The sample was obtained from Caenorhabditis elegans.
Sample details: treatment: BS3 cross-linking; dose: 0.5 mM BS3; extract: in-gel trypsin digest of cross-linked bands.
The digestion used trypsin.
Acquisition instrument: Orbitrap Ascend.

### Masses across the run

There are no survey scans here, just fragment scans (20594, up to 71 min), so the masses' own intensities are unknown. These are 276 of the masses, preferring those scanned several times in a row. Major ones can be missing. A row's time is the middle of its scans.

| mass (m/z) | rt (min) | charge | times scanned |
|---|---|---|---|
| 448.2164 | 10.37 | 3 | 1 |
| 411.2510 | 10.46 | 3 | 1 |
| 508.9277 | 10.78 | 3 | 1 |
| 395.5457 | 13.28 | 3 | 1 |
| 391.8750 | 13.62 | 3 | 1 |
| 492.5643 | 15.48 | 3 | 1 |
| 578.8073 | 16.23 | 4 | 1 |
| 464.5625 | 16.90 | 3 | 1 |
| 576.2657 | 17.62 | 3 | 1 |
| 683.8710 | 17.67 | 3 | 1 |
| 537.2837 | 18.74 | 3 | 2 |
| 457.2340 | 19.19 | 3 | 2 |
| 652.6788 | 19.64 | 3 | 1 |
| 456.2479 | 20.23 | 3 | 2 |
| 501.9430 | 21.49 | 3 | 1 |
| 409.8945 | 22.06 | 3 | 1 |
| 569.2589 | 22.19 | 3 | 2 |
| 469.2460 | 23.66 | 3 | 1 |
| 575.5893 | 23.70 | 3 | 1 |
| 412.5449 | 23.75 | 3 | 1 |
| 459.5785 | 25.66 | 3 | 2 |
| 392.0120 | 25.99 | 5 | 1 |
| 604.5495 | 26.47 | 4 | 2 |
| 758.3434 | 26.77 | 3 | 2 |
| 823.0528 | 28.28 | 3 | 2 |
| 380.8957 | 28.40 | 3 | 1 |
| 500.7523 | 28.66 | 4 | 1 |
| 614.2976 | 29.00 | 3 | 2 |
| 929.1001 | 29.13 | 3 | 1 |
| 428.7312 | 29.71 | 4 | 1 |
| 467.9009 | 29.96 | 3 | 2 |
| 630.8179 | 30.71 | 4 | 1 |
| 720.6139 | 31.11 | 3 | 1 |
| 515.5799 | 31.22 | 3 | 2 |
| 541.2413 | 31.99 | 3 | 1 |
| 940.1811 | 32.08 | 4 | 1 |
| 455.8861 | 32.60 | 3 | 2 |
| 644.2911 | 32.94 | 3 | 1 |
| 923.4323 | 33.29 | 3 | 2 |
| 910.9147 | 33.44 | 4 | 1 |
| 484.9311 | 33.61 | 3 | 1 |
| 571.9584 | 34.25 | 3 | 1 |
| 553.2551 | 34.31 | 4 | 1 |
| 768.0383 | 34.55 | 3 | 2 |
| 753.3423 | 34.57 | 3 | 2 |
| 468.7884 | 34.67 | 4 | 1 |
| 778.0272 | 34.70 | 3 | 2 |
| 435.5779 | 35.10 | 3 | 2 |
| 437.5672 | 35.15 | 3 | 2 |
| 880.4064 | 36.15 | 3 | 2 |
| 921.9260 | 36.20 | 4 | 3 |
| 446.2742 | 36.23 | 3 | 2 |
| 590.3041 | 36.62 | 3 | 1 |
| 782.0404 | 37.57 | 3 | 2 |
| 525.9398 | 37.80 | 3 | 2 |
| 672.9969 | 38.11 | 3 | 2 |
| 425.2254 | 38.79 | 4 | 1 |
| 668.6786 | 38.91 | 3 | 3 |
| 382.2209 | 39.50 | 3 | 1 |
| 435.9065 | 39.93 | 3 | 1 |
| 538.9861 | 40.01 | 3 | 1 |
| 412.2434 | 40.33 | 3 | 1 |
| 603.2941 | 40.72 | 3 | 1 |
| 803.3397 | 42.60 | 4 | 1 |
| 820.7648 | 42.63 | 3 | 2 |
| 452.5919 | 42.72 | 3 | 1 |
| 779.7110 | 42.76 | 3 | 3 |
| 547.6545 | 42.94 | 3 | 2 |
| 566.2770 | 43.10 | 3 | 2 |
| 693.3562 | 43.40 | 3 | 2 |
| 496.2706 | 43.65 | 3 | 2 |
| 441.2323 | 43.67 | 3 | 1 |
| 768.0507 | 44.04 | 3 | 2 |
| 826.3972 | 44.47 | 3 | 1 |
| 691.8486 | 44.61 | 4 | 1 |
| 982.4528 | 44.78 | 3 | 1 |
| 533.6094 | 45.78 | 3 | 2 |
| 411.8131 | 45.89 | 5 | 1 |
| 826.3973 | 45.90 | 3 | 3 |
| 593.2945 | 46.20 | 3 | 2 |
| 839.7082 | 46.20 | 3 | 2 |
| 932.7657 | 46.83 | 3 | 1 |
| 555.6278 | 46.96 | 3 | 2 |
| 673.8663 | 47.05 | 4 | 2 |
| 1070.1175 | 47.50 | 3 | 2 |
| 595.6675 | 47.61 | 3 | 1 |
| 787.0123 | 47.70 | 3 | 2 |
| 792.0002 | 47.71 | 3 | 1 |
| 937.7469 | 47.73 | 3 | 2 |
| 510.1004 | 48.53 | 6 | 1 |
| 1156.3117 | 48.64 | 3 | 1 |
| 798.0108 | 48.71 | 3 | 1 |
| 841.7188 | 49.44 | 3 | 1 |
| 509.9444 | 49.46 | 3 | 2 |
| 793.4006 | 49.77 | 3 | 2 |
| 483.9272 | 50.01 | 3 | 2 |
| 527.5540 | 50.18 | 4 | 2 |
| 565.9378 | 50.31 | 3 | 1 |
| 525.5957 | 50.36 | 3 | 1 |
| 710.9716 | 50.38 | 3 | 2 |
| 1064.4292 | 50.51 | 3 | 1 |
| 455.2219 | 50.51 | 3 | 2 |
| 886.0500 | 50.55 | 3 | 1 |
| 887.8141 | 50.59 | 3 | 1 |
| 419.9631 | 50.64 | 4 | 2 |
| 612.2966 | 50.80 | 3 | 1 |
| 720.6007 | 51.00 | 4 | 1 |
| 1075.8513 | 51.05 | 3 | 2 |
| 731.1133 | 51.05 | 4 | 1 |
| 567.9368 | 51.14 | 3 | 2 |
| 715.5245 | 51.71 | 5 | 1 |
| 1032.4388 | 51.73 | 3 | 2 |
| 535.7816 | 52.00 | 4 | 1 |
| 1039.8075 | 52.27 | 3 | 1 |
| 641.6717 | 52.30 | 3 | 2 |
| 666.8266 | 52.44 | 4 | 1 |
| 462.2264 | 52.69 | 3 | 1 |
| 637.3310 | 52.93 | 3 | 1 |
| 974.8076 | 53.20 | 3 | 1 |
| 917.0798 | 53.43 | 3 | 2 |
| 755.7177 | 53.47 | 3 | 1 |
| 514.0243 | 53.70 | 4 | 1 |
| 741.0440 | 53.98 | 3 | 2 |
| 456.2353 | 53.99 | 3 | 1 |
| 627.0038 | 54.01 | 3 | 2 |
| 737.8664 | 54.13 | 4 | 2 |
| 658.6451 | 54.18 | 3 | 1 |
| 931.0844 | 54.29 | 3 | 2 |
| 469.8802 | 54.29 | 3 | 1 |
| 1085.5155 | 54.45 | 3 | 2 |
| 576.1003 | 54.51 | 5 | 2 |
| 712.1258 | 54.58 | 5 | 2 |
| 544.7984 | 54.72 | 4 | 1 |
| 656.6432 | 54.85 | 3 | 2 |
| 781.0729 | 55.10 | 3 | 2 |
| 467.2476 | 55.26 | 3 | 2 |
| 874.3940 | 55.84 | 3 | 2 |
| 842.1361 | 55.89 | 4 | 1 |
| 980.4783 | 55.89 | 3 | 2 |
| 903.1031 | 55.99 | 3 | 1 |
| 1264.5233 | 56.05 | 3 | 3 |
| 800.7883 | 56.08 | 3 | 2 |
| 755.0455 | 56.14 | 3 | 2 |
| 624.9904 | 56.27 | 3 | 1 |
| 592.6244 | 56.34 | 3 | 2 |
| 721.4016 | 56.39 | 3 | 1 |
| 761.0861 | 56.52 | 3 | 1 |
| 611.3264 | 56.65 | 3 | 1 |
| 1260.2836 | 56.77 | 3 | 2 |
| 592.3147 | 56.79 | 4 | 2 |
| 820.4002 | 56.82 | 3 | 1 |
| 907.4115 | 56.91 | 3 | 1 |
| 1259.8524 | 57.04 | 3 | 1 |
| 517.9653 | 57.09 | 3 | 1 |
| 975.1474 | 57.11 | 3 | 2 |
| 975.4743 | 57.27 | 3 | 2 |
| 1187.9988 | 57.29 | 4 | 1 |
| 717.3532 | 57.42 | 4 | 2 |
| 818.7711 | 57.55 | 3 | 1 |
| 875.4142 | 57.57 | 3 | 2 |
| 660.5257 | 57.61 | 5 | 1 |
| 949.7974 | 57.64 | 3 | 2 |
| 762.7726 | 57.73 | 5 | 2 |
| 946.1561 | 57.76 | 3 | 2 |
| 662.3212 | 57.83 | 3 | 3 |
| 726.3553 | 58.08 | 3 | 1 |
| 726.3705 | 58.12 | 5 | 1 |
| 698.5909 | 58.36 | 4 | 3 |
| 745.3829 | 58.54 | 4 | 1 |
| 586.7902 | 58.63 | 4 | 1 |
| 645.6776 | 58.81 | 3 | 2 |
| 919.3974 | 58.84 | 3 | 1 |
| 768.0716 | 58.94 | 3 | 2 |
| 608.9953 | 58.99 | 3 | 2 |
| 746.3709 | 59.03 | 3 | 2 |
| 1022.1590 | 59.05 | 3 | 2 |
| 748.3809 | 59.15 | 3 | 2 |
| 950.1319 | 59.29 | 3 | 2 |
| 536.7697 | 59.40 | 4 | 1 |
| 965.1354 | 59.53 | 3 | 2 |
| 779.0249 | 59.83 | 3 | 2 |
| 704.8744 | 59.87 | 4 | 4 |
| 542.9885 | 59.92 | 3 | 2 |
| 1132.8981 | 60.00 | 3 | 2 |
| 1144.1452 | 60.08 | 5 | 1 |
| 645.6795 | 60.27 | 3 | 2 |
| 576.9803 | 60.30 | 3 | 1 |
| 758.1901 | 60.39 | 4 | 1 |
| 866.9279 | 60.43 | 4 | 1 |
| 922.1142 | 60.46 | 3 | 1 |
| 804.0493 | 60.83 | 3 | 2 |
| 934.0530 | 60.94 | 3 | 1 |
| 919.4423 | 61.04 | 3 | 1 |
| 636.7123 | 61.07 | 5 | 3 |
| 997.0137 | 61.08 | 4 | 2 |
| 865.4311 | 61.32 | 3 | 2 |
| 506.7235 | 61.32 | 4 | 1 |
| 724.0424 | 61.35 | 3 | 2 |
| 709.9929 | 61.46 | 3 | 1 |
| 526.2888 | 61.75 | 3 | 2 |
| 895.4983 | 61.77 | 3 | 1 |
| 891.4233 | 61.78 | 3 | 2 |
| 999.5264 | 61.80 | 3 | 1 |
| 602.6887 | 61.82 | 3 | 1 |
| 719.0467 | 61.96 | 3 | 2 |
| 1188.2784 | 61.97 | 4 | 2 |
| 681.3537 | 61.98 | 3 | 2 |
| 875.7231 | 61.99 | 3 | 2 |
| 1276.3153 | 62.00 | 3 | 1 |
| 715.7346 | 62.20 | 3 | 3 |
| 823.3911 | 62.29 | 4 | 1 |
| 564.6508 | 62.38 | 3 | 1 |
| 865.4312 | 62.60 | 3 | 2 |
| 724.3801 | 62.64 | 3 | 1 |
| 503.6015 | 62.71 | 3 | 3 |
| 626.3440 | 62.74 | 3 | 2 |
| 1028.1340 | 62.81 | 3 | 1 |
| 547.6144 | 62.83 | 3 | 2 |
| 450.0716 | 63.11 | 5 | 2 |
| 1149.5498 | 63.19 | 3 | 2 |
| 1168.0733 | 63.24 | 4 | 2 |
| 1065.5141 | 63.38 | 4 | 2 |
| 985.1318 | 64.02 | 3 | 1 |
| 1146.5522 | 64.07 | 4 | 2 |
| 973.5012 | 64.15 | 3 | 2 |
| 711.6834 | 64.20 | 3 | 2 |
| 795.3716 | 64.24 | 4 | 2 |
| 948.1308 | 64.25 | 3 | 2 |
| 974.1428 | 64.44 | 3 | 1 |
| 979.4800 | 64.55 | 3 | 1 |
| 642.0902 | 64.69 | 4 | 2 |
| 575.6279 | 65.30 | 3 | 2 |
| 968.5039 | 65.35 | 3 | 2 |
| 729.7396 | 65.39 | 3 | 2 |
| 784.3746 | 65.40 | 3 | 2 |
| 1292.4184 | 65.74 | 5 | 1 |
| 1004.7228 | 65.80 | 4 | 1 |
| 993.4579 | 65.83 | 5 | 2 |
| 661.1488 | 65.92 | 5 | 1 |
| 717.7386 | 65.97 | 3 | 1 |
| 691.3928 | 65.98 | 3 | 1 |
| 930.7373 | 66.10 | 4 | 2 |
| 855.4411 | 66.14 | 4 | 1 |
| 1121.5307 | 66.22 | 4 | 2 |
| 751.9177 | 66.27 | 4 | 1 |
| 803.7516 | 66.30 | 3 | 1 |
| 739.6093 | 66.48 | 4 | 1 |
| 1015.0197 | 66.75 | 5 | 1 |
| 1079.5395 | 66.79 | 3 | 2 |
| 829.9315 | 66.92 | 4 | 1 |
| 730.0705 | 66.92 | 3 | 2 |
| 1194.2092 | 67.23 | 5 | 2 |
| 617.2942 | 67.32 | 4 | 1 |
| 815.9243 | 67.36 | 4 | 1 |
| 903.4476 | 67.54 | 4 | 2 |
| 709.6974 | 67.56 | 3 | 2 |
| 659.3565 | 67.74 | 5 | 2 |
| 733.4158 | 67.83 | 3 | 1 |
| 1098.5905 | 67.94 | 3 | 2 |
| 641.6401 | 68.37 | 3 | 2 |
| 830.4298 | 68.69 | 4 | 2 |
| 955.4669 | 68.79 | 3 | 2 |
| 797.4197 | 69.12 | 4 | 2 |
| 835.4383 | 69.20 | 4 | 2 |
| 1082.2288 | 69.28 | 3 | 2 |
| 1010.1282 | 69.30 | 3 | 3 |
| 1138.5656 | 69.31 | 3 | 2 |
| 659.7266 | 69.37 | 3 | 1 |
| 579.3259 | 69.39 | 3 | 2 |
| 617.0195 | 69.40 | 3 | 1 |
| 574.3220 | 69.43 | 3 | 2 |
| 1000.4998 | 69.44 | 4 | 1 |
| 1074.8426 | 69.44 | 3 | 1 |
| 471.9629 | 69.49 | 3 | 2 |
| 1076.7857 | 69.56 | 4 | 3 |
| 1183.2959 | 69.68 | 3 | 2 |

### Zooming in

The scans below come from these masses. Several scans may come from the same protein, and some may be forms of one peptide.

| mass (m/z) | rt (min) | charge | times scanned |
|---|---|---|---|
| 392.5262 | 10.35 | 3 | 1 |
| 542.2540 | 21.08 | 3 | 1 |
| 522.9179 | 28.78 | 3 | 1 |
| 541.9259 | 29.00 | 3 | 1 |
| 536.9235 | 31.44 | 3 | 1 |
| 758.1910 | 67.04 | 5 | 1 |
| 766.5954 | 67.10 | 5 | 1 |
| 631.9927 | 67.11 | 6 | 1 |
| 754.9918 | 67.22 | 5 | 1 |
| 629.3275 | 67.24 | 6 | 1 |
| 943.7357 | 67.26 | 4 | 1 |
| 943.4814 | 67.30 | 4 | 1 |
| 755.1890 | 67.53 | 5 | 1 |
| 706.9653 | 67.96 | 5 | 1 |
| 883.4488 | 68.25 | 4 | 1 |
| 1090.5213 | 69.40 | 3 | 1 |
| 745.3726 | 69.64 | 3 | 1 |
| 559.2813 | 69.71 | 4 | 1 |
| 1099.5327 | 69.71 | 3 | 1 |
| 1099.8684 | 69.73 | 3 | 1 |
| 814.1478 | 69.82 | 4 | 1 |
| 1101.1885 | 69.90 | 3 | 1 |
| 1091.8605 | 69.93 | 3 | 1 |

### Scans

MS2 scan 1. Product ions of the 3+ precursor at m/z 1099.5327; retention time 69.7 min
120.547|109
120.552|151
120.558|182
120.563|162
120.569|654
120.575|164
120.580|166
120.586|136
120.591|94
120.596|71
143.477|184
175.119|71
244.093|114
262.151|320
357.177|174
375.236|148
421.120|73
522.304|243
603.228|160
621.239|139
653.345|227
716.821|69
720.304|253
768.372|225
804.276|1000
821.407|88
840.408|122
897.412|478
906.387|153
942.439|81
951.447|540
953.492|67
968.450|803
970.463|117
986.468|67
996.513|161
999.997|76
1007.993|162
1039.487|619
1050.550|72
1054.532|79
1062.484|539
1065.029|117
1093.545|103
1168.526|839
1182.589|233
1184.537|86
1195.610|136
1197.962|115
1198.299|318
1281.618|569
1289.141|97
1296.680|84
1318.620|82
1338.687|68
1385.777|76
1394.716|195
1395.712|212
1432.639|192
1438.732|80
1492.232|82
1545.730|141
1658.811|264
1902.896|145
Plausible peptides:
  [Carbamyl]-SMC[Carbamidomethyl]SLVWRPSADILNELIEAAEDMFISR, 0.45
Fragment ions:
ion	m/z
y10	1168.526
y8	968.450
y9	1039.487
y11	1281.618
y7	897.412
y2	262.151
y4	522.304
y5	653.345
y6	768.372
y12 isotope	1395.712
y12	1394.716
internal LNE	357.177
y3	375.236
b16	1902.896
y21++	1195.610
b18++	1065.029
b14-H2O++	821.407
b11	1318.620
y1	175.119

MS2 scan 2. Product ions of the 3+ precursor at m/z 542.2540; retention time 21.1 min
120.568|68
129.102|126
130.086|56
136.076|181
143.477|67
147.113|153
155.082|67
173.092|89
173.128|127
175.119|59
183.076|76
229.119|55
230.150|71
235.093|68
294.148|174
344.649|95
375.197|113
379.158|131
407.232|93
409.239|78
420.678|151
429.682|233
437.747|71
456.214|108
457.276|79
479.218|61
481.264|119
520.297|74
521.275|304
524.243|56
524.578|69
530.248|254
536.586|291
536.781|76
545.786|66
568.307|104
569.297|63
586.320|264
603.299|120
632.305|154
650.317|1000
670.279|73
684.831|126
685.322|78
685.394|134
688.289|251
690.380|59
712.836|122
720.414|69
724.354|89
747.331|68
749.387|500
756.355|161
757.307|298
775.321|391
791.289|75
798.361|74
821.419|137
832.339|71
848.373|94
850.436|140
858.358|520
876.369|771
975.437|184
Plausible peptides:
  [Acetyl]-ASERDSSTVENLM[Oxidation]K, 0.85
Fragment ions:
ion	m/z
y5	650.317
b8	876.369
b8-H2O	858.358
y6	749.387
b7	775.321
y4	521.275
b7-H2O	757.307
y5-CH4SO	586.320
b6	688.289
b8-H2O++	429.682
b9	975.437
y2	294.148
y13++	756.355
y5-H2O	632.305
y1	147.113
y7	850.436
b7-H2O++	379.158
y1-H2O	129.102
y12++	712.836
y6++	375.197
b6++	344.649
a8	848.373
y3	407.232
y13-CH4SO++	724.354
a2	173.092
y4-CH4SO	457.276
b2-H2O	183.076
b6-H2O	670.279
y2-CH4SO	230.150
a7	747.331
b9-H2O++	479.218
y1-NH3	130.086
internal VE	229.119

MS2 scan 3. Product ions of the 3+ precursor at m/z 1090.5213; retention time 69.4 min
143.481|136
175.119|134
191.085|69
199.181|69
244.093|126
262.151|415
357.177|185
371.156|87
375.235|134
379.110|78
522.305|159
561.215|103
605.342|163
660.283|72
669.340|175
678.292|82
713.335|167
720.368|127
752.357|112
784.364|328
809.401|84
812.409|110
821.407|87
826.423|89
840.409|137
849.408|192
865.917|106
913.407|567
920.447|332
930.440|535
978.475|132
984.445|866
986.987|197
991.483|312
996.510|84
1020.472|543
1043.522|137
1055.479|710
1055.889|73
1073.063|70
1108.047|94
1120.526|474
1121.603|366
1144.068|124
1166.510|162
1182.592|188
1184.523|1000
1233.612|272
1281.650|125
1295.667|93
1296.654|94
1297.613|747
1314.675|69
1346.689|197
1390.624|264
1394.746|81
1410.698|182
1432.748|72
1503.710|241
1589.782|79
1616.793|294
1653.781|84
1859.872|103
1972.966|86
Plausible peptides:
  SMC[Carbamidomethyl]SLVWRPSADILNELIEAAEDM[Oxidation]FISR, 0.99
Fragment ions:
ion	m/z
y10	1184.523
y8	984.445
y11	1297.613
y9	1055.479
y7	913.407
b8	1020.472
b16++	930.440
y10-CH4SO	1120.526
y2	262.151
y8-CH4SO	920.447
y6	784.364
y9-CH4SO	991.483
b14	1616.793
y11-CH4SO	1233.612
b12	1390.624
b13	1503.710
y12-CH4SO	1346.689
b17++	986.987
y7-CH4SO	849.408
internal LNE	357.177
y12	1410.698
y5	669.340
y5-CH4SO	605.342
y10-H2O	1166.510
y4	522.305
b18++	1043.522
y3	375.235
y1	175.119
b17-NH3++	978.475
y6-CH4SO	720.368
internal NE	244.093
b13++	752.357
b15++	865.917
b16	1859.872
b5-H2O	561.215
y22++	1296.654
b19++	1108.047
internal PSAD	371.156
b17	1972.966
y14	1653.781
b6	678.292
y14-CH4SO	1589.782
b3	379.110
b6-H2O	660.283
a2	191.085

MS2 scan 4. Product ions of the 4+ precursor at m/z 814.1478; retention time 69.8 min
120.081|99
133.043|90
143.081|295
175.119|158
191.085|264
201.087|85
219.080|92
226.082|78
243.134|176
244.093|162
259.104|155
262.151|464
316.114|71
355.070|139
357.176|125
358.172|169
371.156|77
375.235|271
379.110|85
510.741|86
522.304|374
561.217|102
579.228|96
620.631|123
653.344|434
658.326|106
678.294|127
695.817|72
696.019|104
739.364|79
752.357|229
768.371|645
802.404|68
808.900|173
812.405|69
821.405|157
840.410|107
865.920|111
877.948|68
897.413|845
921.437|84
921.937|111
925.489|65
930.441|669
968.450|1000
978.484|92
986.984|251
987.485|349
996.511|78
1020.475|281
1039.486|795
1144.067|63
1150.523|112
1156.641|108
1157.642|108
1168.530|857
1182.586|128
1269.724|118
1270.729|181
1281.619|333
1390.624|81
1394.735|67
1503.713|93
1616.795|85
Against scan 3, this peptide measures about 15.98 Da lighter. The peaks in common include that scan's b14, b15++, b16++, b17++, y1, y2, y3 and y4. Shifted by that mass: that scan's y5 to 653.344, y6 to 768.371, y7 to 897.413, y8 to 968.450, y9 to 1039.486.
Plausible peptides:
  SMC[Carbamidomethyl]SLVWRPSADILNELIEAAEDMFISR, 0.99
Fragment ions:
ion	m/z
y8	968.450
y10	1168.530
y7	897.413
y9	1039.486
b16++	930.441
y6	768.371
y2	262.151
y5	653.344
y4	522.304
b17++ isotope	987.485
y11	1281.619
internal AA	143.081
b8	1020.475
y3	375.235
a2	191.085
b17++	986.984
b13++	752.357
internal EL	243.134
b14++	808.900
internal NE	244.093
y1	175.119
b6	678.294
internal LNE	357.176
y10-H2O	1150.523
b15++	865.920
b16-NH3++	921.937
b5-H2O	561.217
immonium F	120.081
b5	579.228
b13	1503.713
b2	219.080
immonium C(cam)	133.043
b8++	510.741
b3	379.110
b14	1616.795
internal EA	201.087
b16-H2O++	921.437
b12	1390.624
internal NE-H2O	226.082
internal PSAD	371.156
b12++	695.817
internal AED	316.114

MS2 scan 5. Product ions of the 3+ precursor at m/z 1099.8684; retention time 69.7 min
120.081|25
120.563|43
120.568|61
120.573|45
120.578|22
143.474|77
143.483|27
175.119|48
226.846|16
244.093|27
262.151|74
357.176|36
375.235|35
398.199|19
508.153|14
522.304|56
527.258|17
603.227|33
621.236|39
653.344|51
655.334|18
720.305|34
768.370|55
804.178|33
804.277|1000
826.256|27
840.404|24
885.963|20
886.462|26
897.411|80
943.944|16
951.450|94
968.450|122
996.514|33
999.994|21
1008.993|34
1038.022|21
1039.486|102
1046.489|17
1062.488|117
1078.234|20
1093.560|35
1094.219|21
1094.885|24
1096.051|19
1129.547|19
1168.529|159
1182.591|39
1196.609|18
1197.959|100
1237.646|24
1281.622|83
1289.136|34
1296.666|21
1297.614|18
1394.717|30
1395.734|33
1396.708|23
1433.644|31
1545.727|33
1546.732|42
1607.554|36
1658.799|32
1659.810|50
Plausible peptides:
  [Dimethyl]-SM[Oxidation]C[Carbamidomethyl]SLVWRPSADILNELIEAAEDMFISR, 0.35
Fragment ions:
ion	m/z
y10	1168.529
y8	968.450
y9	1039.486
y11	1281.622
y7	897.411
y2	262.151
y4	522.304
y6	768.370
y5	653.344
y1	175.119
internal LNE	357.176
y3	375.235
b17++	1008.993
immonium F	120.081
b17-H2O++	999.994
b8-H2O	1046.489
b16-NH3++	943.944

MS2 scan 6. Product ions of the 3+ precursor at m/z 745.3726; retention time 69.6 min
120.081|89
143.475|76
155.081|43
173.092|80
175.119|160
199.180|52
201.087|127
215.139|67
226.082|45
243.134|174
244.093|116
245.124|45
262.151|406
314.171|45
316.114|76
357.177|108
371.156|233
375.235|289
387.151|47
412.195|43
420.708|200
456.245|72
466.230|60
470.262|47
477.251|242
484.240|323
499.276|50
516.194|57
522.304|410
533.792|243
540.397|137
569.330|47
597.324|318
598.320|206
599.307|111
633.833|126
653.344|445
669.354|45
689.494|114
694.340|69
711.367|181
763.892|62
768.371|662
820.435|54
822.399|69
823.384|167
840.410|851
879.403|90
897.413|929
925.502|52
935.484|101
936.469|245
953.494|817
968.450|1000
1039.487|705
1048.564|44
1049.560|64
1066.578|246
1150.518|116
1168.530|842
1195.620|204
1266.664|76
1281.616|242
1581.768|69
Against scan 4, the neutral mass is about 1019.47 Da lighter. Shared peaks include scan 4's y4, y5, y6, y7, y8, y9, y10 and y11. Moved by the same mass: that scan's b12 to 371.156 (b4 here), b13 to 484.240 (b5 here), b14 to 597.324 (b6 here).
Plausible peptides:
  PSADILNELIEAAEDMFISR, 0.99
Fragment ions:
ion	m/z
y8	968.450
y7	897.413
b8	840.410
y10	1168.530
b9	953.494
y9	1039.487
y6	768.371
y5	653.344
y4	522.304
y2	262.151
b5	484.240
b6	597.324
y3	375.235
b10	1066.578
b9-NH3	936.469
y11	1281.616
b4	371.156
b11	1195.620
b7	711.367
internal EL	243.134
b8-NH3	823.384
y1	175.119
internal EA	201.087
y10-H2O	1150.518
internal NE	244.093
internal LNE	357.177
b9-H2O	935.484
y7-H2O	879.403
immonium F	120.081
internal EA-CO	173.092
b12	1266.664
internal AED	316.114
a5	456.245
b8-H2O	822.399
b15	1581.768
b7-NH3	694.340
internal EL-CO	215.139
b10-NH3	1049.560
b5-H2O	466.230
a9	925.502
a6	569.330
internal ILNE	470.262
internal AAED	387.151
y2-NH3	245.124
internal NE-H2O	226.082
internal IEA	314.171
b10-H2O	1048.564

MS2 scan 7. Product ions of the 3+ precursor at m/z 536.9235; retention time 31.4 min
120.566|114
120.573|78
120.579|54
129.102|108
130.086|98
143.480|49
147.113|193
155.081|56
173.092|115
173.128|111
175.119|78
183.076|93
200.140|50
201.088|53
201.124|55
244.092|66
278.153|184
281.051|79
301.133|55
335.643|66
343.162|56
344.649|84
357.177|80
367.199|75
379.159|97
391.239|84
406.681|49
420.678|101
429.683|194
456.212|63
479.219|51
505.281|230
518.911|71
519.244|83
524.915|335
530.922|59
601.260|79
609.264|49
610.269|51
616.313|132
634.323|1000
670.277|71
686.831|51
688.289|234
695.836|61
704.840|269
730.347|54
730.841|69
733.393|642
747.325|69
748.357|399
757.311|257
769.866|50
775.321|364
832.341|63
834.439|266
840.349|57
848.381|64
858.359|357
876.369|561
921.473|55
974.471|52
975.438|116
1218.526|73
Compared with scan 2, the neutral mass is about 15.99 Da lighter. Shared peaks include scan 2's b6, b6++, b7, b8, b9 and y1. Moved by the same mass: scan 2's y2 to 278.153, y3 to 391.239, y4 to 505.281, y5 to 634.323, y6 to 733.393.
Plausible peptides:
  [Acetyl]-ASERDSSTVENLMK, 0.85
Fragment ions:
ion	m/z
y5	634.323
y6	733.393
b8	876.369
y13++	748.357
b7	775.321
b8-H2O	858.359
y12++	704.840
y7	834.439
b7-H2O	757.311
b6	688.289
y4	505.281
b8-H2O++	429.683
y1	147.113
y2	278.153
y5-H2O	616.313
b9	975.438
a2	173.092
internal TV-CO	173.128
y1-H2O	129.102
y1-NH3	130.086
b7-H2O++	379.159
b2-H2O	183.076
y3	391.239
b6++	344.649
internal ENL	357.177
b5	601.260
y6++	367.199
b11	1218.526
b6-H2O	670.277
a7	747.325
internal EN	244.092
b6-H2O++	335.643
y12-H2O++	695.836
prec-H2O+++	530.922
internal VEN	343.162
b5++	301.133
y8	921.473
internal TV	201.124
b2	201.088
b9-H2O++	479.219

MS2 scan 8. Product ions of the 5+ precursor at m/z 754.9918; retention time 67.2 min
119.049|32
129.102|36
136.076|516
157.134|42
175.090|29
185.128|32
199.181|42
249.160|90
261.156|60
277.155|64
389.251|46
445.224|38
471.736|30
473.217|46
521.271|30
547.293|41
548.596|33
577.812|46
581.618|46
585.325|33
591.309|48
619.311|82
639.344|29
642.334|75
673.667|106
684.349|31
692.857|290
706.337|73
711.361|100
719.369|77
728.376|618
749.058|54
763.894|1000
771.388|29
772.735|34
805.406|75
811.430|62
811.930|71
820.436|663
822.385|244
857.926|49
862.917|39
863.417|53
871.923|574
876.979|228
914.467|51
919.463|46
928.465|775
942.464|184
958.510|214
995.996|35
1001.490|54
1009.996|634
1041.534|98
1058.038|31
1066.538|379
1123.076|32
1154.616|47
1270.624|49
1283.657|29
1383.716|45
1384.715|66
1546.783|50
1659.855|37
Plausible peptides:
  AMNGVTEKDRPSVEEVIYLLAATELVHVDSDKNK, 0.99
Fragment ions:
ion	m/z
y14++	763.894
b17++	928.465
y15++	820.436
b18++	1009.996
y13++	728.376
b16++	871.923
immonium Y	136.076
b19++	1066.538
y12++	692.857
b15++	822.385
y16++	876.979
y17++	958.510
y8	942.464
b18+++	673.667
b19+++	711.361
y9	1041.534
internal IY-CO	249.160
b17+++	619.311
y13-H2O++	719.369
y11++	642.334
y7	805.406
y6	706.337
y15-NH3++	811.930
y12	1384.715
internal IY	277.155
y15-H2O++	811.430
y2	261.156
b20+++	749.058
b18-NH3++	1001.490
b16-NH3++	863.417
y5	591.309
y10	1154.616
b17-H2O++	919.463
b5	473.217
y10++	577.812
y3	389.251
b16+++	581.618
internal LA-CO	157.134
y15+++	547.293
b16-H2O++	862.917
a5	445.224
y1-H2O	129.102
b21+++	772.735
b15+++	548.596
internal LA	185.128
b20++	1123.076
y9++	521.271
y8++	471.736
y11	1283.657
a2	175.090
y17+++	639.344

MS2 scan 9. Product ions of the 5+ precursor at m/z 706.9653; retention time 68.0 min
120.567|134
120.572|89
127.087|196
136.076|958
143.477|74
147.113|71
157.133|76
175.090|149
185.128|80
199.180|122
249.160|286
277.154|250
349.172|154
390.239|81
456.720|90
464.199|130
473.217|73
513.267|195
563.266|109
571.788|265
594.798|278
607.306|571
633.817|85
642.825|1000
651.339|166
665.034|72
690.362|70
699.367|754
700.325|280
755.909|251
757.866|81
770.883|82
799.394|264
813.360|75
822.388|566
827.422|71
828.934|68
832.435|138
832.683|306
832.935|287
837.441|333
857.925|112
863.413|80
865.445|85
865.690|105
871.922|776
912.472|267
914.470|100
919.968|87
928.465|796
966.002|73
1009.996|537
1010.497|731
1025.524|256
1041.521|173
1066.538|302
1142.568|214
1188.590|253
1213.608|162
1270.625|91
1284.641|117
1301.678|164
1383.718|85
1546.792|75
Plausible peptides:
  AMNGVTEKDRPSVEEVIYLLAATELVHVDSDK with an M+2 precursor, 0.99
Fragment ions:
ion	m/z
y12++	642.825
immonium Y	136.076
b17++	928.465
b16++	871.922
y13++	699.367
b18++ isotope	1010.497
y11++	607.306
b15++	822.388
b18++	1009.996
y15++	837.441
b19++	1066.538
internal IY-CO	249.160
y6	700.325
y8	912.472
y10++	571.788
y7	799.394
y14++	755.909
internal IY	277.154
y10	1142.568
y9	1041.521
y11	1213.608
y3	349.172
y3++	175.090
y4	464.199
y12	1284.641
y5	563.266
y12-H2O++	633.817
b14++	757.866
internal IYL	390.239
internal LA	185.128
b16-NH3++	863.413
internal LA-CO	157.133
b5	473.217
y1	147.113
y13-H2O++	690.362
y15-NH3++	828.934

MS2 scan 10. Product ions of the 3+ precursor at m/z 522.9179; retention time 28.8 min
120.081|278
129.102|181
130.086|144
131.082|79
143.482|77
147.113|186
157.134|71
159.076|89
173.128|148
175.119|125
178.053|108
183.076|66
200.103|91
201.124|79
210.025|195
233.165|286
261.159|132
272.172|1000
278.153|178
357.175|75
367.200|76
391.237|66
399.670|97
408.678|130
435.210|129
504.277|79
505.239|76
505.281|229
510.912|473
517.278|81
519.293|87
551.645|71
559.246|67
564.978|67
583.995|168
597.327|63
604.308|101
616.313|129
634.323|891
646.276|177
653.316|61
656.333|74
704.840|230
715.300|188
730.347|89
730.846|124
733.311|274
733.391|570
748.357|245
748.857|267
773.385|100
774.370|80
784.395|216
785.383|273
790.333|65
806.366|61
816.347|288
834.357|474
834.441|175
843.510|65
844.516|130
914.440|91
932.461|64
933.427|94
Compared with scan 7, this peptide measures about 42.02 Da lighter. The peaks in common include that scan's y3, y4, y5, y6, y6++, y7, y12++ and y13++. Moved by the same mass: scan 7's b2 to 159.076, b5 to 559.246, b6 to 646.276, b7 to 733.311, b8 to 834.357.
Plausible peptides:
  ASERDSSTVENLMK, 0.99
Fragment ions:
ion	m/z
y5	634.323
y6	733.391
b8	834.357
b8-H2O	816.347
b7	733.311
y13++ isotope	748.857
y13++	748.357
y12++	704.840
y4	505.281
b7-H2O	715.300
y1	147.113
y1-H2O	129.102
y2	278.153
b6	646.276
y7	834.441
internal TV-CO	173.128
y1-NH3	130.086
b8-H2O++	408.678
y5-H2O	616.313
b9	933.427
b2	159.076
a2	131.082
internal TV	201.124
y6++	367.200
internal ENL	357.175
b5	559.246
y3	391.237
a8	806.366

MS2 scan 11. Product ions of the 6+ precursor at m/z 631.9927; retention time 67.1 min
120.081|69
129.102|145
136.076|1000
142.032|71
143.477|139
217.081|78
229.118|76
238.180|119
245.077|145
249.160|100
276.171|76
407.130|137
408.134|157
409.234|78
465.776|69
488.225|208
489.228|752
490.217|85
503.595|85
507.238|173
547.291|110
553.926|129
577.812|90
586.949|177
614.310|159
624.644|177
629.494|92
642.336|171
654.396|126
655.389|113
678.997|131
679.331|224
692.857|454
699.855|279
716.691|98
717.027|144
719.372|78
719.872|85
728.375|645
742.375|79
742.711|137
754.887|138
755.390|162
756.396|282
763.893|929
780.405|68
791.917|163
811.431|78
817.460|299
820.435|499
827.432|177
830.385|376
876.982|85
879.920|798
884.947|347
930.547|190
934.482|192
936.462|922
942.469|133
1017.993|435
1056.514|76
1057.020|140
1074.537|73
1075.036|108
Relative to scan 8, the neutral mass is about 15.99 Da heavier. Recurring here: that scan's y10++, y11++, y12++, y13++, y14++, y15++, y15+++ and y16++. Moved by the same mass, divided by the ion's charge: that scan's b15++ to 830.385, b15+++ to 553.926, b16++ to 879.920, b16+++ to 586.949, b17++ to 936.462.
Plausible peptides:
  AM[Oxidation]NGVTEKDRPSVEEVIYLLAATELVHVDSDKNK, 0.90
Fragment ions:
ion	m/z
immonium Y	136.076
y14++	763.893
b17++	936.462
b16++	879.920
y13++	728.375
y15++	820.435
y12++	692.857
b18++	1017.993
b15++	830.385
b18+++ isotope	679.331
b16+++	586.949
b17+++	624.644
y11++	642.336
y14-H2O++ isotope	755.390
y1-H2O	129.102
b19+++ isotope	717.027
y14-H2O++	754.887
y8	942.469
b18+++	678.997
b15+++	553.926
y15+++	547.291
b19++ isotope	1075.036
b19+++	716.691
y10++	577.812
y16++	876.982
y13-H2O++ isotope	719.872
y13-H2O++	719.372
y15-H2O++	811.431
internal VE	229.118
b19++	1074.537

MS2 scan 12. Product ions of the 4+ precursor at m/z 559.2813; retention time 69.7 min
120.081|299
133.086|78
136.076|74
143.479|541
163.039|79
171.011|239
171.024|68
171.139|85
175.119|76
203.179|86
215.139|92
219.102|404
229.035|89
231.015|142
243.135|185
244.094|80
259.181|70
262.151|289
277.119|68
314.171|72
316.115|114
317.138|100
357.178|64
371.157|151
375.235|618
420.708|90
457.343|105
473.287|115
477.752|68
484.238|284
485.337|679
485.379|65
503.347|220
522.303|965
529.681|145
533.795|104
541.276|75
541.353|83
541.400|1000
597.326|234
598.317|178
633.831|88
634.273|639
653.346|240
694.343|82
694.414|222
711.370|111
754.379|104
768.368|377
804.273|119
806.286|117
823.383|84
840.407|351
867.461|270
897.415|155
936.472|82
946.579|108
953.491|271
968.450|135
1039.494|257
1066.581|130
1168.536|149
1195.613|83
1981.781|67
Same neutral mass as scan 6, at another charge and at about the same time. The peaks in common include that scan's y3, y4, y5, y6, y7, y8, y9 and y10.
Plausible peptides:
  PSADILNELIEAAEDMFISR, 0.99
Fragment ions:
ion	m/z
y4	522.303
y3	375.235
y6	768.368
b8	840.407
immonium F	120.081
y2	262.151
b5	484.238
b9	953.491
y9	1039.494
y5	653.346
b6	597.326
internal EL	243.135
y7	897.415
b4	371.157
y10	1168.536
y8	968.450
b10	1066.581
internal AED	316.115
b7	711.370
internal EL-CO	215.139
b8-NH3	823.383
b11	1195.613
b7-NH3	694.343
b9-NH3	936.472
internal NE	244.094
y1	175.119
internal IEA	314.171
internal LNE	357.178

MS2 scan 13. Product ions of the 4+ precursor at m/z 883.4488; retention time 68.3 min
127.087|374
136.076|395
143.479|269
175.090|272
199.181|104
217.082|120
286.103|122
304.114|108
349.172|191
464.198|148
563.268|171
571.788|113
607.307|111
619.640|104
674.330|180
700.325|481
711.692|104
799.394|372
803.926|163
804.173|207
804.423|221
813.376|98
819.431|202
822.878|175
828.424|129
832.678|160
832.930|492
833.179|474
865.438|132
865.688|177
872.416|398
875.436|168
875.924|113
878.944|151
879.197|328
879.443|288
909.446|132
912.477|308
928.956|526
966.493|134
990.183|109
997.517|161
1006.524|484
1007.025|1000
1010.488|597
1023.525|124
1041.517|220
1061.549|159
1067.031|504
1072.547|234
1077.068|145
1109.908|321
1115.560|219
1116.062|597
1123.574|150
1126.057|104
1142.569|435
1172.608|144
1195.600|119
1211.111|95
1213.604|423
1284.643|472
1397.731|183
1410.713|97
Plausible peptides:
  AMN[Deamidated]GVTEKDRPSVEEVIYLLAATELVHVDSDK with an M+1 precursor, 0.90
Fragment ions:
ion	m/z
b18++	1010.488
b17++	928.956
b19++	1067.031
y30++++ isotope	832.930
y6	700.325
y30++++ 2nd isotope	833.179
y12	1284.643
y10	1142.569
y11	1213.604
b16++	872.416
immonium Y	136.076
y7	799.394
prec-NH3++++ isotope	879.197
y30+++	1109.908
y8	912.477
prec-NH3++++ 2nd isotope	879.443
y3++	175.090
y29++++ 2nd isotope	804.423
y9	1041.517
y29++++ isotope	804.173
y3	349.172
y13	1397.731
y31++++ isotope	865.688
b15++	822.878
y5	563.268
y29++++	803.926
y30++++	832.678
prec-NH3++++	878.944
b20++	1123.574
y4	464.198
y31++++	865.438
y11-H2O	1195.600
y10++	571.788
y11++	607.307
b17+++	619.640
b19+++	711.692

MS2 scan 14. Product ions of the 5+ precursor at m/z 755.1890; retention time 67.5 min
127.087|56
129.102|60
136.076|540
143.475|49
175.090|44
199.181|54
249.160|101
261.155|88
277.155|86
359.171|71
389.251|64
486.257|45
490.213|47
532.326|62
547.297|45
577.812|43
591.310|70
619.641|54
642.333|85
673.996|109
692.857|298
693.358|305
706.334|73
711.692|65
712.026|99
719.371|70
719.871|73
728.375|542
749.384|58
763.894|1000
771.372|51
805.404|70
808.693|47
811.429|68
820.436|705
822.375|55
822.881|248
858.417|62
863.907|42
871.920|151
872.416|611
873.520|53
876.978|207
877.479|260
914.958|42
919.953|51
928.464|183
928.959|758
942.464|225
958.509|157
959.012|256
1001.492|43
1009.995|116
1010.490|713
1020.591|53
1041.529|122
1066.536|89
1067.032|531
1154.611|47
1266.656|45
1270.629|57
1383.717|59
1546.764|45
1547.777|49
Relative to scan 8, the neutral mass is about 0.99 Da heavier. Recurring here: that scan's y11++, y12++, y13++, y14++, y15++, y15+++, y16++ and y17++. Moved by the same mass, divided by the ion's charge: that scan's b15++ to 822.881, b16++ to 872.416, b17++ to 928.959, b17+++ to 619.641, b18++ to 1010.490.
Plausible peptides:
  AMN[Deamidated]GVTEKDRPSVEEVIYLLAATELVHVDSDKNK, 0.70
Fragment ions:
ion	m/z
y14++	763.894
b17++	928.959
b18++	1010.490
y15++	820.436
b16++	872.416
y13++	728.375
immonium Y	136.076
b19++	1067.032
y12++ isotope	693.358
y12++	692.857
y16++ isotope	877.479
y17++ isotope	959.012
b15++	822.881
y8	942.464
y16++	876.978
y17++	958.509
y9	1041.529
b18+++	673.996
internal IY-CO	249.160
b19+++ isotope	712.026
y2	261.155
internal IY	277.155
y11++	642.333
y6	706.334
y13-H2O++ isotope	719.871
y5	591.310
y13-H2O++	719.371
y7	805.404
y15-H2O++	811.429
b19+++	711.692
y3	389.251
y1-H2O	129.102
b20+++	749.384
b17+++	619.641
b17-H2O++	919.953
y10	1154.611
y15+++	547.297
a2	175.090
y10++	577.812
b18-H2O++	1001.492
b16-NH3++	863.907

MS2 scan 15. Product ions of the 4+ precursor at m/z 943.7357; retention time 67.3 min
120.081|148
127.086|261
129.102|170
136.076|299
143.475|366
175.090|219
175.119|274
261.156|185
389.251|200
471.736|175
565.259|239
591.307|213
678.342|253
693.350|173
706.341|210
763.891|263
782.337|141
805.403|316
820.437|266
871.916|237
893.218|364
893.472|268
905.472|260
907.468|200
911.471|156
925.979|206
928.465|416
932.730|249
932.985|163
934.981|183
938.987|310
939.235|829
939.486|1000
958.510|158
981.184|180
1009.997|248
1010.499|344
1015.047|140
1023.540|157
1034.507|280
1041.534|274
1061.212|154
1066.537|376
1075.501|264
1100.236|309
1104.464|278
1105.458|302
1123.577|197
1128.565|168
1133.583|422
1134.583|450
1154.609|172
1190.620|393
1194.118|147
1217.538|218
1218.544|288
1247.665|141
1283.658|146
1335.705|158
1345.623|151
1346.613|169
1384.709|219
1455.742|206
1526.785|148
Plausible peptides:
  AMNGVTEKDRPSVEEVIYLLAATELVHVDSDKNK with an M+1 precursor, 0.99
Fragment ions:
ion	m/z
prec-NH3++++ isotope	939.486
prec-NH3++++	939.235
b17++	928.465
b19++	1066.537
b18++ isotope	1010.499
y7	805.403
prec-H2O++++	938.987
y29+++	1100.236
immonium Y	136.076
y9	1041.534
y15++	820.437
y14++	763.891
b18++	1009.997
b16++	871.916
a2	175.090
y12	1384.709
y5	591.307
y6	706.341
y13	1455.742
y3	389.251
y2	261.156
y8++	471.736
b13++	693.350
y10	1154.609
y1-H2O	129.102
y17++	958.510
y27+++	1023.540
y14	1526.785
b22++	1194.118
y11	1283.658
y18++	1015.047

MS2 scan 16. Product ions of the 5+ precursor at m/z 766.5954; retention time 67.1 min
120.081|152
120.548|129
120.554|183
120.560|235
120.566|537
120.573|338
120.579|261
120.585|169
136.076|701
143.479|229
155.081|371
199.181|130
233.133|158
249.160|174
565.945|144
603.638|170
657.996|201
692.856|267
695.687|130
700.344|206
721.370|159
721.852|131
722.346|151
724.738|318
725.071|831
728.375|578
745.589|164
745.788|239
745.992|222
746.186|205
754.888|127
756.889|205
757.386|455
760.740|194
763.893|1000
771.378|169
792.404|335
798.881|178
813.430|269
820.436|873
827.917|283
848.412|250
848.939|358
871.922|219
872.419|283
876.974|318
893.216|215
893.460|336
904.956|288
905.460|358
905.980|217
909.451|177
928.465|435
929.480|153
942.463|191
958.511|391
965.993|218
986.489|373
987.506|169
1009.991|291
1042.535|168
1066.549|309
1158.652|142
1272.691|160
Plausible peptides:
  AM[Oxidation]NGVTEK[Acetyl]DRPSVEEVIYLLAATELVHVDSDKNK, 0.25
  [Acetyl]-AM[Oxidation]NGVTEKDRPSVEEVIYLLAATELVHVDSDKNK, 0.10
Fragment ions (top candidate):
ion	m/z
y14++	763.893
y15++	820.436
immonium Y	136.076
y13++	728.375
y17++	958.511
b2-CH4SO	155.081
y16++	876.974
y12++	692.856
y8	942.463
b13++	722.346
y14-H2O++	754.888

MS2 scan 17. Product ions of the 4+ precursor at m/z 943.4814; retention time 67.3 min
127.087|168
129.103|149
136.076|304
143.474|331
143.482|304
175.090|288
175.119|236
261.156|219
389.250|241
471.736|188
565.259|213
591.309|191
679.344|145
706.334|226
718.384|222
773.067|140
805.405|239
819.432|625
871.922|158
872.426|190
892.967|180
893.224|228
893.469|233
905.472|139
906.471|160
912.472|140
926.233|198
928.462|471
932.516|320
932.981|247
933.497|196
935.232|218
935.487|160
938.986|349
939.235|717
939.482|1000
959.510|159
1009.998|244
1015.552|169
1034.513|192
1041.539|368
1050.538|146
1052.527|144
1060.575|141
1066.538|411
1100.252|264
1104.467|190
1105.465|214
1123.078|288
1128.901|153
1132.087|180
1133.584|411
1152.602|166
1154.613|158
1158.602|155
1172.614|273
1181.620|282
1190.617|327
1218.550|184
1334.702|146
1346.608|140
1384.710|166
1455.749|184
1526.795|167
The same neutral mass as scan 8, in a different charge state and at about the same time. Shared peaks include that scan's y3, y5, y6, y7, y8++, y9, y10 and y12.
Plausible peptides:
  AMNGVTEKDRPSVEEVIYLLAATELVHVDSDKNK, 0.90
Fragment ions:
ion	m/z
prec-NH3++++ isotope	939.482
prec-NH3++++	939.235
b17++	928.462
b19++	1066.538
y9	1041.539
prec-H2O++++	938.986
immonium Y	136.076
b20++	1123.078
a2	175.090
y29+++	1100.252
b18++	1009.998
y3	389.250
y7	805.405
y32++++ 2nd isotope	893.469
y32++++ isotope	893.224
y6	706.334
y2	261.156
y5	591.309
b16++ isotope	872.426
y8++	471.736
y13	1455.749
y32++++	892.967
y14	1526.795
y12	1384.710
y10	1154.613
b16++	871.922
b21++	1158.602
y1-H2O	129.103

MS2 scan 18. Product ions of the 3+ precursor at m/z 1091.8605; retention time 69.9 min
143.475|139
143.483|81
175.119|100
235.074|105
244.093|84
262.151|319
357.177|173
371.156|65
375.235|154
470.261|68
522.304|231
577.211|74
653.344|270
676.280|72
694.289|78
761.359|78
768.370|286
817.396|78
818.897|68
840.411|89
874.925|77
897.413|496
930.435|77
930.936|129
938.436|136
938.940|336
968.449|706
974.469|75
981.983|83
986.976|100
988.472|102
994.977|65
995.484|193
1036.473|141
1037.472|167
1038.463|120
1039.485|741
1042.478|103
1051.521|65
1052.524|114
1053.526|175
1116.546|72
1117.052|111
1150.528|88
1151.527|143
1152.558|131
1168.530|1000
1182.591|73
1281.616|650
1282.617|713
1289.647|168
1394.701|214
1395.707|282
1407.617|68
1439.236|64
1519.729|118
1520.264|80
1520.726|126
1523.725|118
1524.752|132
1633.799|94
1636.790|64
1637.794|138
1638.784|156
Plausible peptides: no peptide assigned

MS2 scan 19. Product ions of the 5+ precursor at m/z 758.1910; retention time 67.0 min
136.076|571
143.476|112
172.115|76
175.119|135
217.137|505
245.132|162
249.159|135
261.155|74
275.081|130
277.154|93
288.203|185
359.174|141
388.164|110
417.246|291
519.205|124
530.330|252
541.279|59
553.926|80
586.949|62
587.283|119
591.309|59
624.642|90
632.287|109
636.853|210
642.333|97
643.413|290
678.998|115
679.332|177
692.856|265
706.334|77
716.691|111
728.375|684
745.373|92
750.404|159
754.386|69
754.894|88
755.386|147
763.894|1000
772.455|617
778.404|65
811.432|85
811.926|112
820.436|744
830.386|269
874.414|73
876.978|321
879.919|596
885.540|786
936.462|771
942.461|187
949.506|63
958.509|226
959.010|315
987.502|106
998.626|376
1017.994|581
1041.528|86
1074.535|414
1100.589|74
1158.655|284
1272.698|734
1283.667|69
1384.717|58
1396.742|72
Same neutral mass as scan 11, at another charge and at about the same time. Recurring here: that scan's b19+++, y8, y11++, y12++, y13++, y14++, y15++ and y16++.
Plausible peptides:
  AM[Oxidation]NGVTEKDRPSVEEVIYLLAATELVHVDSDKNK, 0.90
Fragment ions:
ion	m/z
y14++	763.894
b17++	936.462
y15++	820.436
y13++	728.375
b16++	879.919
b18++	1017.994
immonium Y	136.076
b19++	1074.535
y16++	876.978
y17++ isotope	959.010
b15++	830.386
y12++	692.856
y17++	958.509
y8	942.461
b18+++ isotope	679.332
y14-NH3++	755.386
internal IY-CO	249.159
b16+++ isotope	587.283
b18+++	678.998
y15-NH3++	811.926
b19+++	716.691
y11++	642.333
internal IY	277.154
b17+++	624.642
y14-H2O++	754.894
y9	1041.528
y15-H2O++	811.432
b15+++	553.926
y6	706.334
y2	261.155
y11	1283.667
b20+++	754.386
y17-H2O++	949.506
b16+++	586.949
y5	591.309
y12	1384.717

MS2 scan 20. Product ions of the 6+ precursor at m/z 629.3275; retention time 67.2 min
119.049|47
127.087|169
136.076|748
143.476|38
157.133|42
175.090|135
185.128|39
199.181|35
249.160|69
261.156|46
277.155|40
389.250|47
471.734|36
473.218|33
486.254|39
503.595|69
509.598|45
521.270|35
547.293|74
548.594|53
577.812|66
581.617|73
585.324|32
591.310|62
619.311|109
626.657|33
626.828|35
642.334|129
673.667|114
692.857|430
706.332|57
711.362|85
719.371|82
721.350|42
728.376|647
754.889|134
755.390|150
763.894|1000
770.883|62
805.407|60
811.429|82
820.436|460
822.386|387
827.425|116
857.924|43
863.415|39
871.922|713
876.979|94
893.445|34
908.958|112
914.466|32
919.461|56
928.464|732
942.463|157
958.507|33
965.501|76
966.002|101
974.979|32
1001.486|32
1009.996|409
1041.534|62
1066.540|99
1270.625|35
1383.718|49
The same neutral mass as scan 8, in a different charge state and at about the same time. The peaks in common include scan 8's y11++, y12++, y13++, y14++, y15++, y15+++, y16++ and y17++.
Plausible peptides:
  AMNGVTEKDRPSVEEVIYLLAATELVHVDSDKNK, 0.99
Fragment ions:
ion	m/z
y14++	763.894
immonium Y	136.076
b17++	928.464
b16++	871.922
y13++	728.376
y15++	820.436
y12++	692.857
b18++	1009.996
b15++	822.386
y8	942.463
y14-H2O++ isotope	755.390
a2	175.090
y14-H2O++	754.889
y11++	642.334
b18+++	673.667
b17+++	619.311
b19++	1066.540
y16++	876.979
b19+++	711.362
y13-H2O++	719.371
y15-H2O++	811.429
y15+++	547.293
b16+++	581.617
internal IY-CO	249.160
y10++	577.812
y9	1041.534
y5	591.310
y7	805.407
y6	706.332
b17-H2O++	919.461
b15+++	548.594
y3	389.250
y2	261.156
y14+++	509.598
internal LA-CO	157.133
internal IY	277.155
b16-NH3++	863.415
internal LA	185.128
y8++	471.734
y9++	521.270
y17++	958.507
b5	473.218
b18-NH3++	1001.486

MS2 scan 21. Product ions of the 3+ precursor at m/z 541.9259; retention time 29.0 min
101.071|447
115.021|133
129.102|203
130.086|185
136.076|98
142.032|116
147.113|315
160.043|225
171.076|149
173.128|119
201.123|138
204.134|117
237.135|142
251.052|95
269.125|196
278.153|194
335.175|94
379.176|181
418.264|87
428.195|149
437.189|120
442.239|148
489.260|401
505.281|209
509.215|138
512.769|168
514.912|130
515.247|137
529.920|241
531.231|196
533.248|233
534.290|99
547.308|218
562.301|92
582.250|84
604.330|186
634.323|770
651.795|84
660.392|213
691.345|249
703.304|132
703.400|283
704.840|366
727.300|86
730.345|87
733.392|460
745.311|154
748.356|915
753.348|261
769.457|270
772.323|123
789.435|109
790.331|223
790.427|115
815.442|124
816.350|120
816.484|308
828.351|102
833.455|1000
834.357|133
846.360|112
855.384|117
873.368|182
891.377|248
Relative to scan 10, the neutral mass is about 57.02 Da heavier. Shared peaks include that scan's y1, y2, y4, y5, y6, y12++ and y13++. Moved by the same mass: that scan's b6 to 703.304, b7 to 790.331, b8 to 891.377.
Plausible peptides:
  [Carbamidomethyl]-ASERDSSTVENLMK, 0.80
Fragment ions:
ion	m/z
y13++	748.356
y5	634.323
y6	733.392
a1	101.071
y12++	704.840
y1	147.113
b8	891.377
b7	790.331
y4	505.281
y1-H2O	129.102
y2	278.153
y1-NH3	130.086
b8-H2O	873.368
b6	703.304
b7-H2O	772.323
b8-H2O++	437.189

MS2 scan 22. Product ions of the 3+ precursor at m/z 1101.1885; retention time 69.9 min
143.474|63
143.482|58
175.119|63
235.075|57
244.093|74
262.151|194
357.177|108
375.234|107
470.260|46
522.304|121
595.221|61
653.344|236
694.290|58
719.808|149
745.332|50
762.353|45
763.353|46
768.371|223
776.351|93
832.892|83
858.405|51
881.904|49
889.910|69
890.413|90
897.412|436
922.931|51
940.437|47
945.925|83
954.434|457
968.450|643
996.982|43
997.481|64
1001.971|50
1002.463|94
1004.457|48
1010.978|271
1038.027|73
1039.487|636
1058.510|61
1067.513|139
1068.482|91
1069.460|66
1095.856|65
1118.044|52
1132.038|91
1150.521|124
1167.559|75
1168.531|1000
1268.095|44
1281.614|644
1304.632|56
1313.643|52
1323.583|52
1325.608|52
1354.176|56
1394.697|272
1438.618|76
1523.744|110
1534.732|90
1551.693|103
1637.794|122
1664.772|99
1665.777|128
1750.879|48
Against scan 3, the neutral mass is about 32.00 Da heavier. The peaks in common include that scan's y1, y2, y3 and y4.
Plausible peptides:
  SM[Oxidation]C[Carbamidomethyl]SLVW[Dioxidation]RPSADILNELIEAAEDMFISR, 0.85
Fragment ions:
ion	m/z
y10	1168.531
y11	1281.614
y8	968.450
y9	1039.487
b16++	954.434
y7	897.412
y12	1394.697
b17++	1010.978
y5	653.344
y6	768.371
y2	262.151
b12++	719.808
b18++	1067.513
b14 isotope	1665.777
y10-H2O	1150.521
y14	1637.794
y4	522.304
y13	1523.744
internal LNE	357.177
y3	375.234
b13	1551.693
b14	1664.772
b17-NH3++	1002.463
b13++	776.351
b19++	1132.038
b15++ isotope	890.413
b14++	832.892
b16-NH3++	945.925
b12	1438.618
b20++	1167.559
internal NE	244.093
b15++	889.910
y1	175.119
b5	595.221
b18-H2O++	1058.510
b6	694.290
b2	235.075
y23++	1354.176
y22++	1304.632
b11	1323.583
b17-H2O++	1001.971
y15	1750.879
b8-CH4SO	1004.457
internal ILNE	470.260

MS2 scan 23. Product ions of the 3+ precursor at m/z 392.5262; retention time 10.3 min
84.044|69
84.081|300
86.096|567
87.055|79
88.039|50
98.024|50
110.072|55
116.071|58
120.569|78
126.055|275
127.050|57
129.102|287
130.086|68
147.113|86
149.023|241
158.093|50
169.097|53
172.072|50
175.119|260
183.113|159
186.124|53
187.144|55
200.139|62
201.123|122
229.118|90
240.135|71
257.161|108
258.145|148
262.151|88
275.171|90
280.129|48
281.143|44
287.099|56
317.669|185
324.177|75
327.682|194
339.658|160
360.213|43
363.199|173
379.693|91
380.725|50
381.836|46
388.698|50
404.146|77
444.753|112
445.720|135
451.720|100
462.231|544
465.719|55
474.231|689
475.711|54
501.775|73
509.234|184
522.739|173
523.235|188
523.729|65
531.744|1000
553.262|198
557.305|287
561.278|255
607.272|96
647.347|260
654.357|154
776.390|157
Plausible peptides:
  LDGNEK[Carbamidomethyl]ASER, 0.75
Fragment ions:
ion	m/z
y9++	531.744
y8++	474.231
immonium L/I	86.096
y4	462.231
y1	175.119
y5	647.347
y9-NH3++	523.235
y9-H2O++	522.739
y6	776.390
a3	258.145
y7++	445.720
a2	201.123
internal K[Carbamidomethyl]A	257.161
y6-H2O++	379.693
b2	229.118
immonium N	87.055
y5++	324.177
immonium E-H2O	84.044
internal DGN	287.099
y8-NH3++	465.719
y1-NH3	158.093
y6++	388.698
immonium D	88.039
internal GN	172.072

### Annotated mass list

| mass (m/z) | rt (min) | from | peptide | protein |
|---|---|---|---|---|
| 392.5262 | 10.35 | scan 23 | LDGNEK[Carbamidomethyl]ASER (uncertain) | dpy-28, if the peptide is right |
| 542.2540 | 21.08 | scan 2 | [Acetyl]-ASERDSSTVENLM[Oxidation]K | dpy-28 |
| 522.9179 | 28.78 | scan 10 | ASERDSSTVENLMK | dpy-28 |
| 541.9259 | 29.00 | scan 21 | [Carbamidomethyl]-ASERDSSTVENLMK (uncertain) | dpy-28, if the peptide is right |
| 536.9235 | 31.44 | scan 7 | [Acetyl]-ASERDSSTVENLMK | dpy-28 |
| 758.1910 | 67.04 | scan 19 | AM[Oxidation]NGVTEKDRPSVEEVIYLLAATELVHVDSDKNK | dpy-28 |
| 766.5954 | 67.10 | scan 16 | AM[Oxidation]NGVTEK[Acetyl]DRPSVEEVIYLLAATELVHVDSDKNK (only a guess) | dpy-28, if the peptide is right |
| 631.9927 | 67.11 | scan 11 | AM[Oxidation]NGVTEKDRPSVEEVIYLLAATELVHVDSDKNK | dpy-28 |
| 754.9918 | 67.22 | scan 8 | AMNGVTEKDRPSVEEVIYLLAATELVHVDSDKNK | dpy-28 |
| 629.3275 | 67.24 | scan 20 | AMNGVTEKDRPSVEEVIYLLAATELVHVDSDKNK | dpy-28 |
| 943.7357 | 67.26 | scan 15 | AMNGVTEKDRPSVEEVIYLLAATELVHVDSDKNK with an M+1 precursor | dpy-28 |
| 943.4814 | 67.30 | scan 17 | AMNGVTEKDRPSVEEVIYLLAATELVHVDSDKNK | dpy-28 |
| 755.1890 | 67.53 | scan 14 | AMN[Deamidated]GVTEKDRPSVEEVIYLLAATELVHVDSDKNK (uncertain) | dpy-28, if the peptide is right |
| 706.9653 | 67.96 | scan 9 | AMNGVTEKDRPSVEEVIYLLAATELVHVDSDK with an M+2 precursor | dpy-28 |
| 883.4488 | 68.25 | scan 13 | AMN[Deamidated]GVTEKDRPSVEEVIYLLAATELVHVDSDK with an M+1 precursor | dpy-28 |
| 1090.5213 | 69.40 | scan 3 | SMC[Carbamidomethyl]SLVWRPSADILNELIEAAEDM[Oxidation]FISR | dpy-28 |
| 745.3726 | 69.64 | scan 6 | PSADILNELIEAAEDMFISR | dpy-28 |
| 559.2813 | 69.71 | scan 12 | PSADILNELIEAAEDMFISR | dpy-28 |
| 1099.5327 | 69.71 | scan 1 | [Carbamyl]-SMC[Carbamidomethyl]SLVWRPSADILNELIEAAEDMFISR (only a guess) | dpy-28, if the peptide is right |
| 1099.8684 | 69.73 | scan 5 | [Dimethyl]-SM[Oxidation]C[Carbamidomethyl]SLVWRPSADILNELIEAAEDMFISR (only a guess) | dpy-28, if the peptide is right |
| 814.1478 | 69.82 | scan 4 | SMC[Carbamidomethyl]SLVWRPSADILNELIEAAEDMFISR | dpy-28 |
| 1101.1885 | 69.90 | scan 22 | SM[Oxidation]C[Carbamidomethyl]SLVW[Dioxidation]RPSADILNELIEAAEDMFISR | dpy-28 |
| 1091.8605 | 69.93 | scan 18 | no label | - |

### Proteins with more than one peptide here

- Scans 2, 3, 4, 6, 7, 8, 9, 10, 11, 12, 13, 15, 17, 19, 20 and 22: 5 peptides of Condensin complex subunit 1 (dpy-28, Q9U2M1). These scans cover residues 740-767 and 774-821 of its 1499 residues. Scans 1, 5, 14, 16, 21 and 23 may belong here too.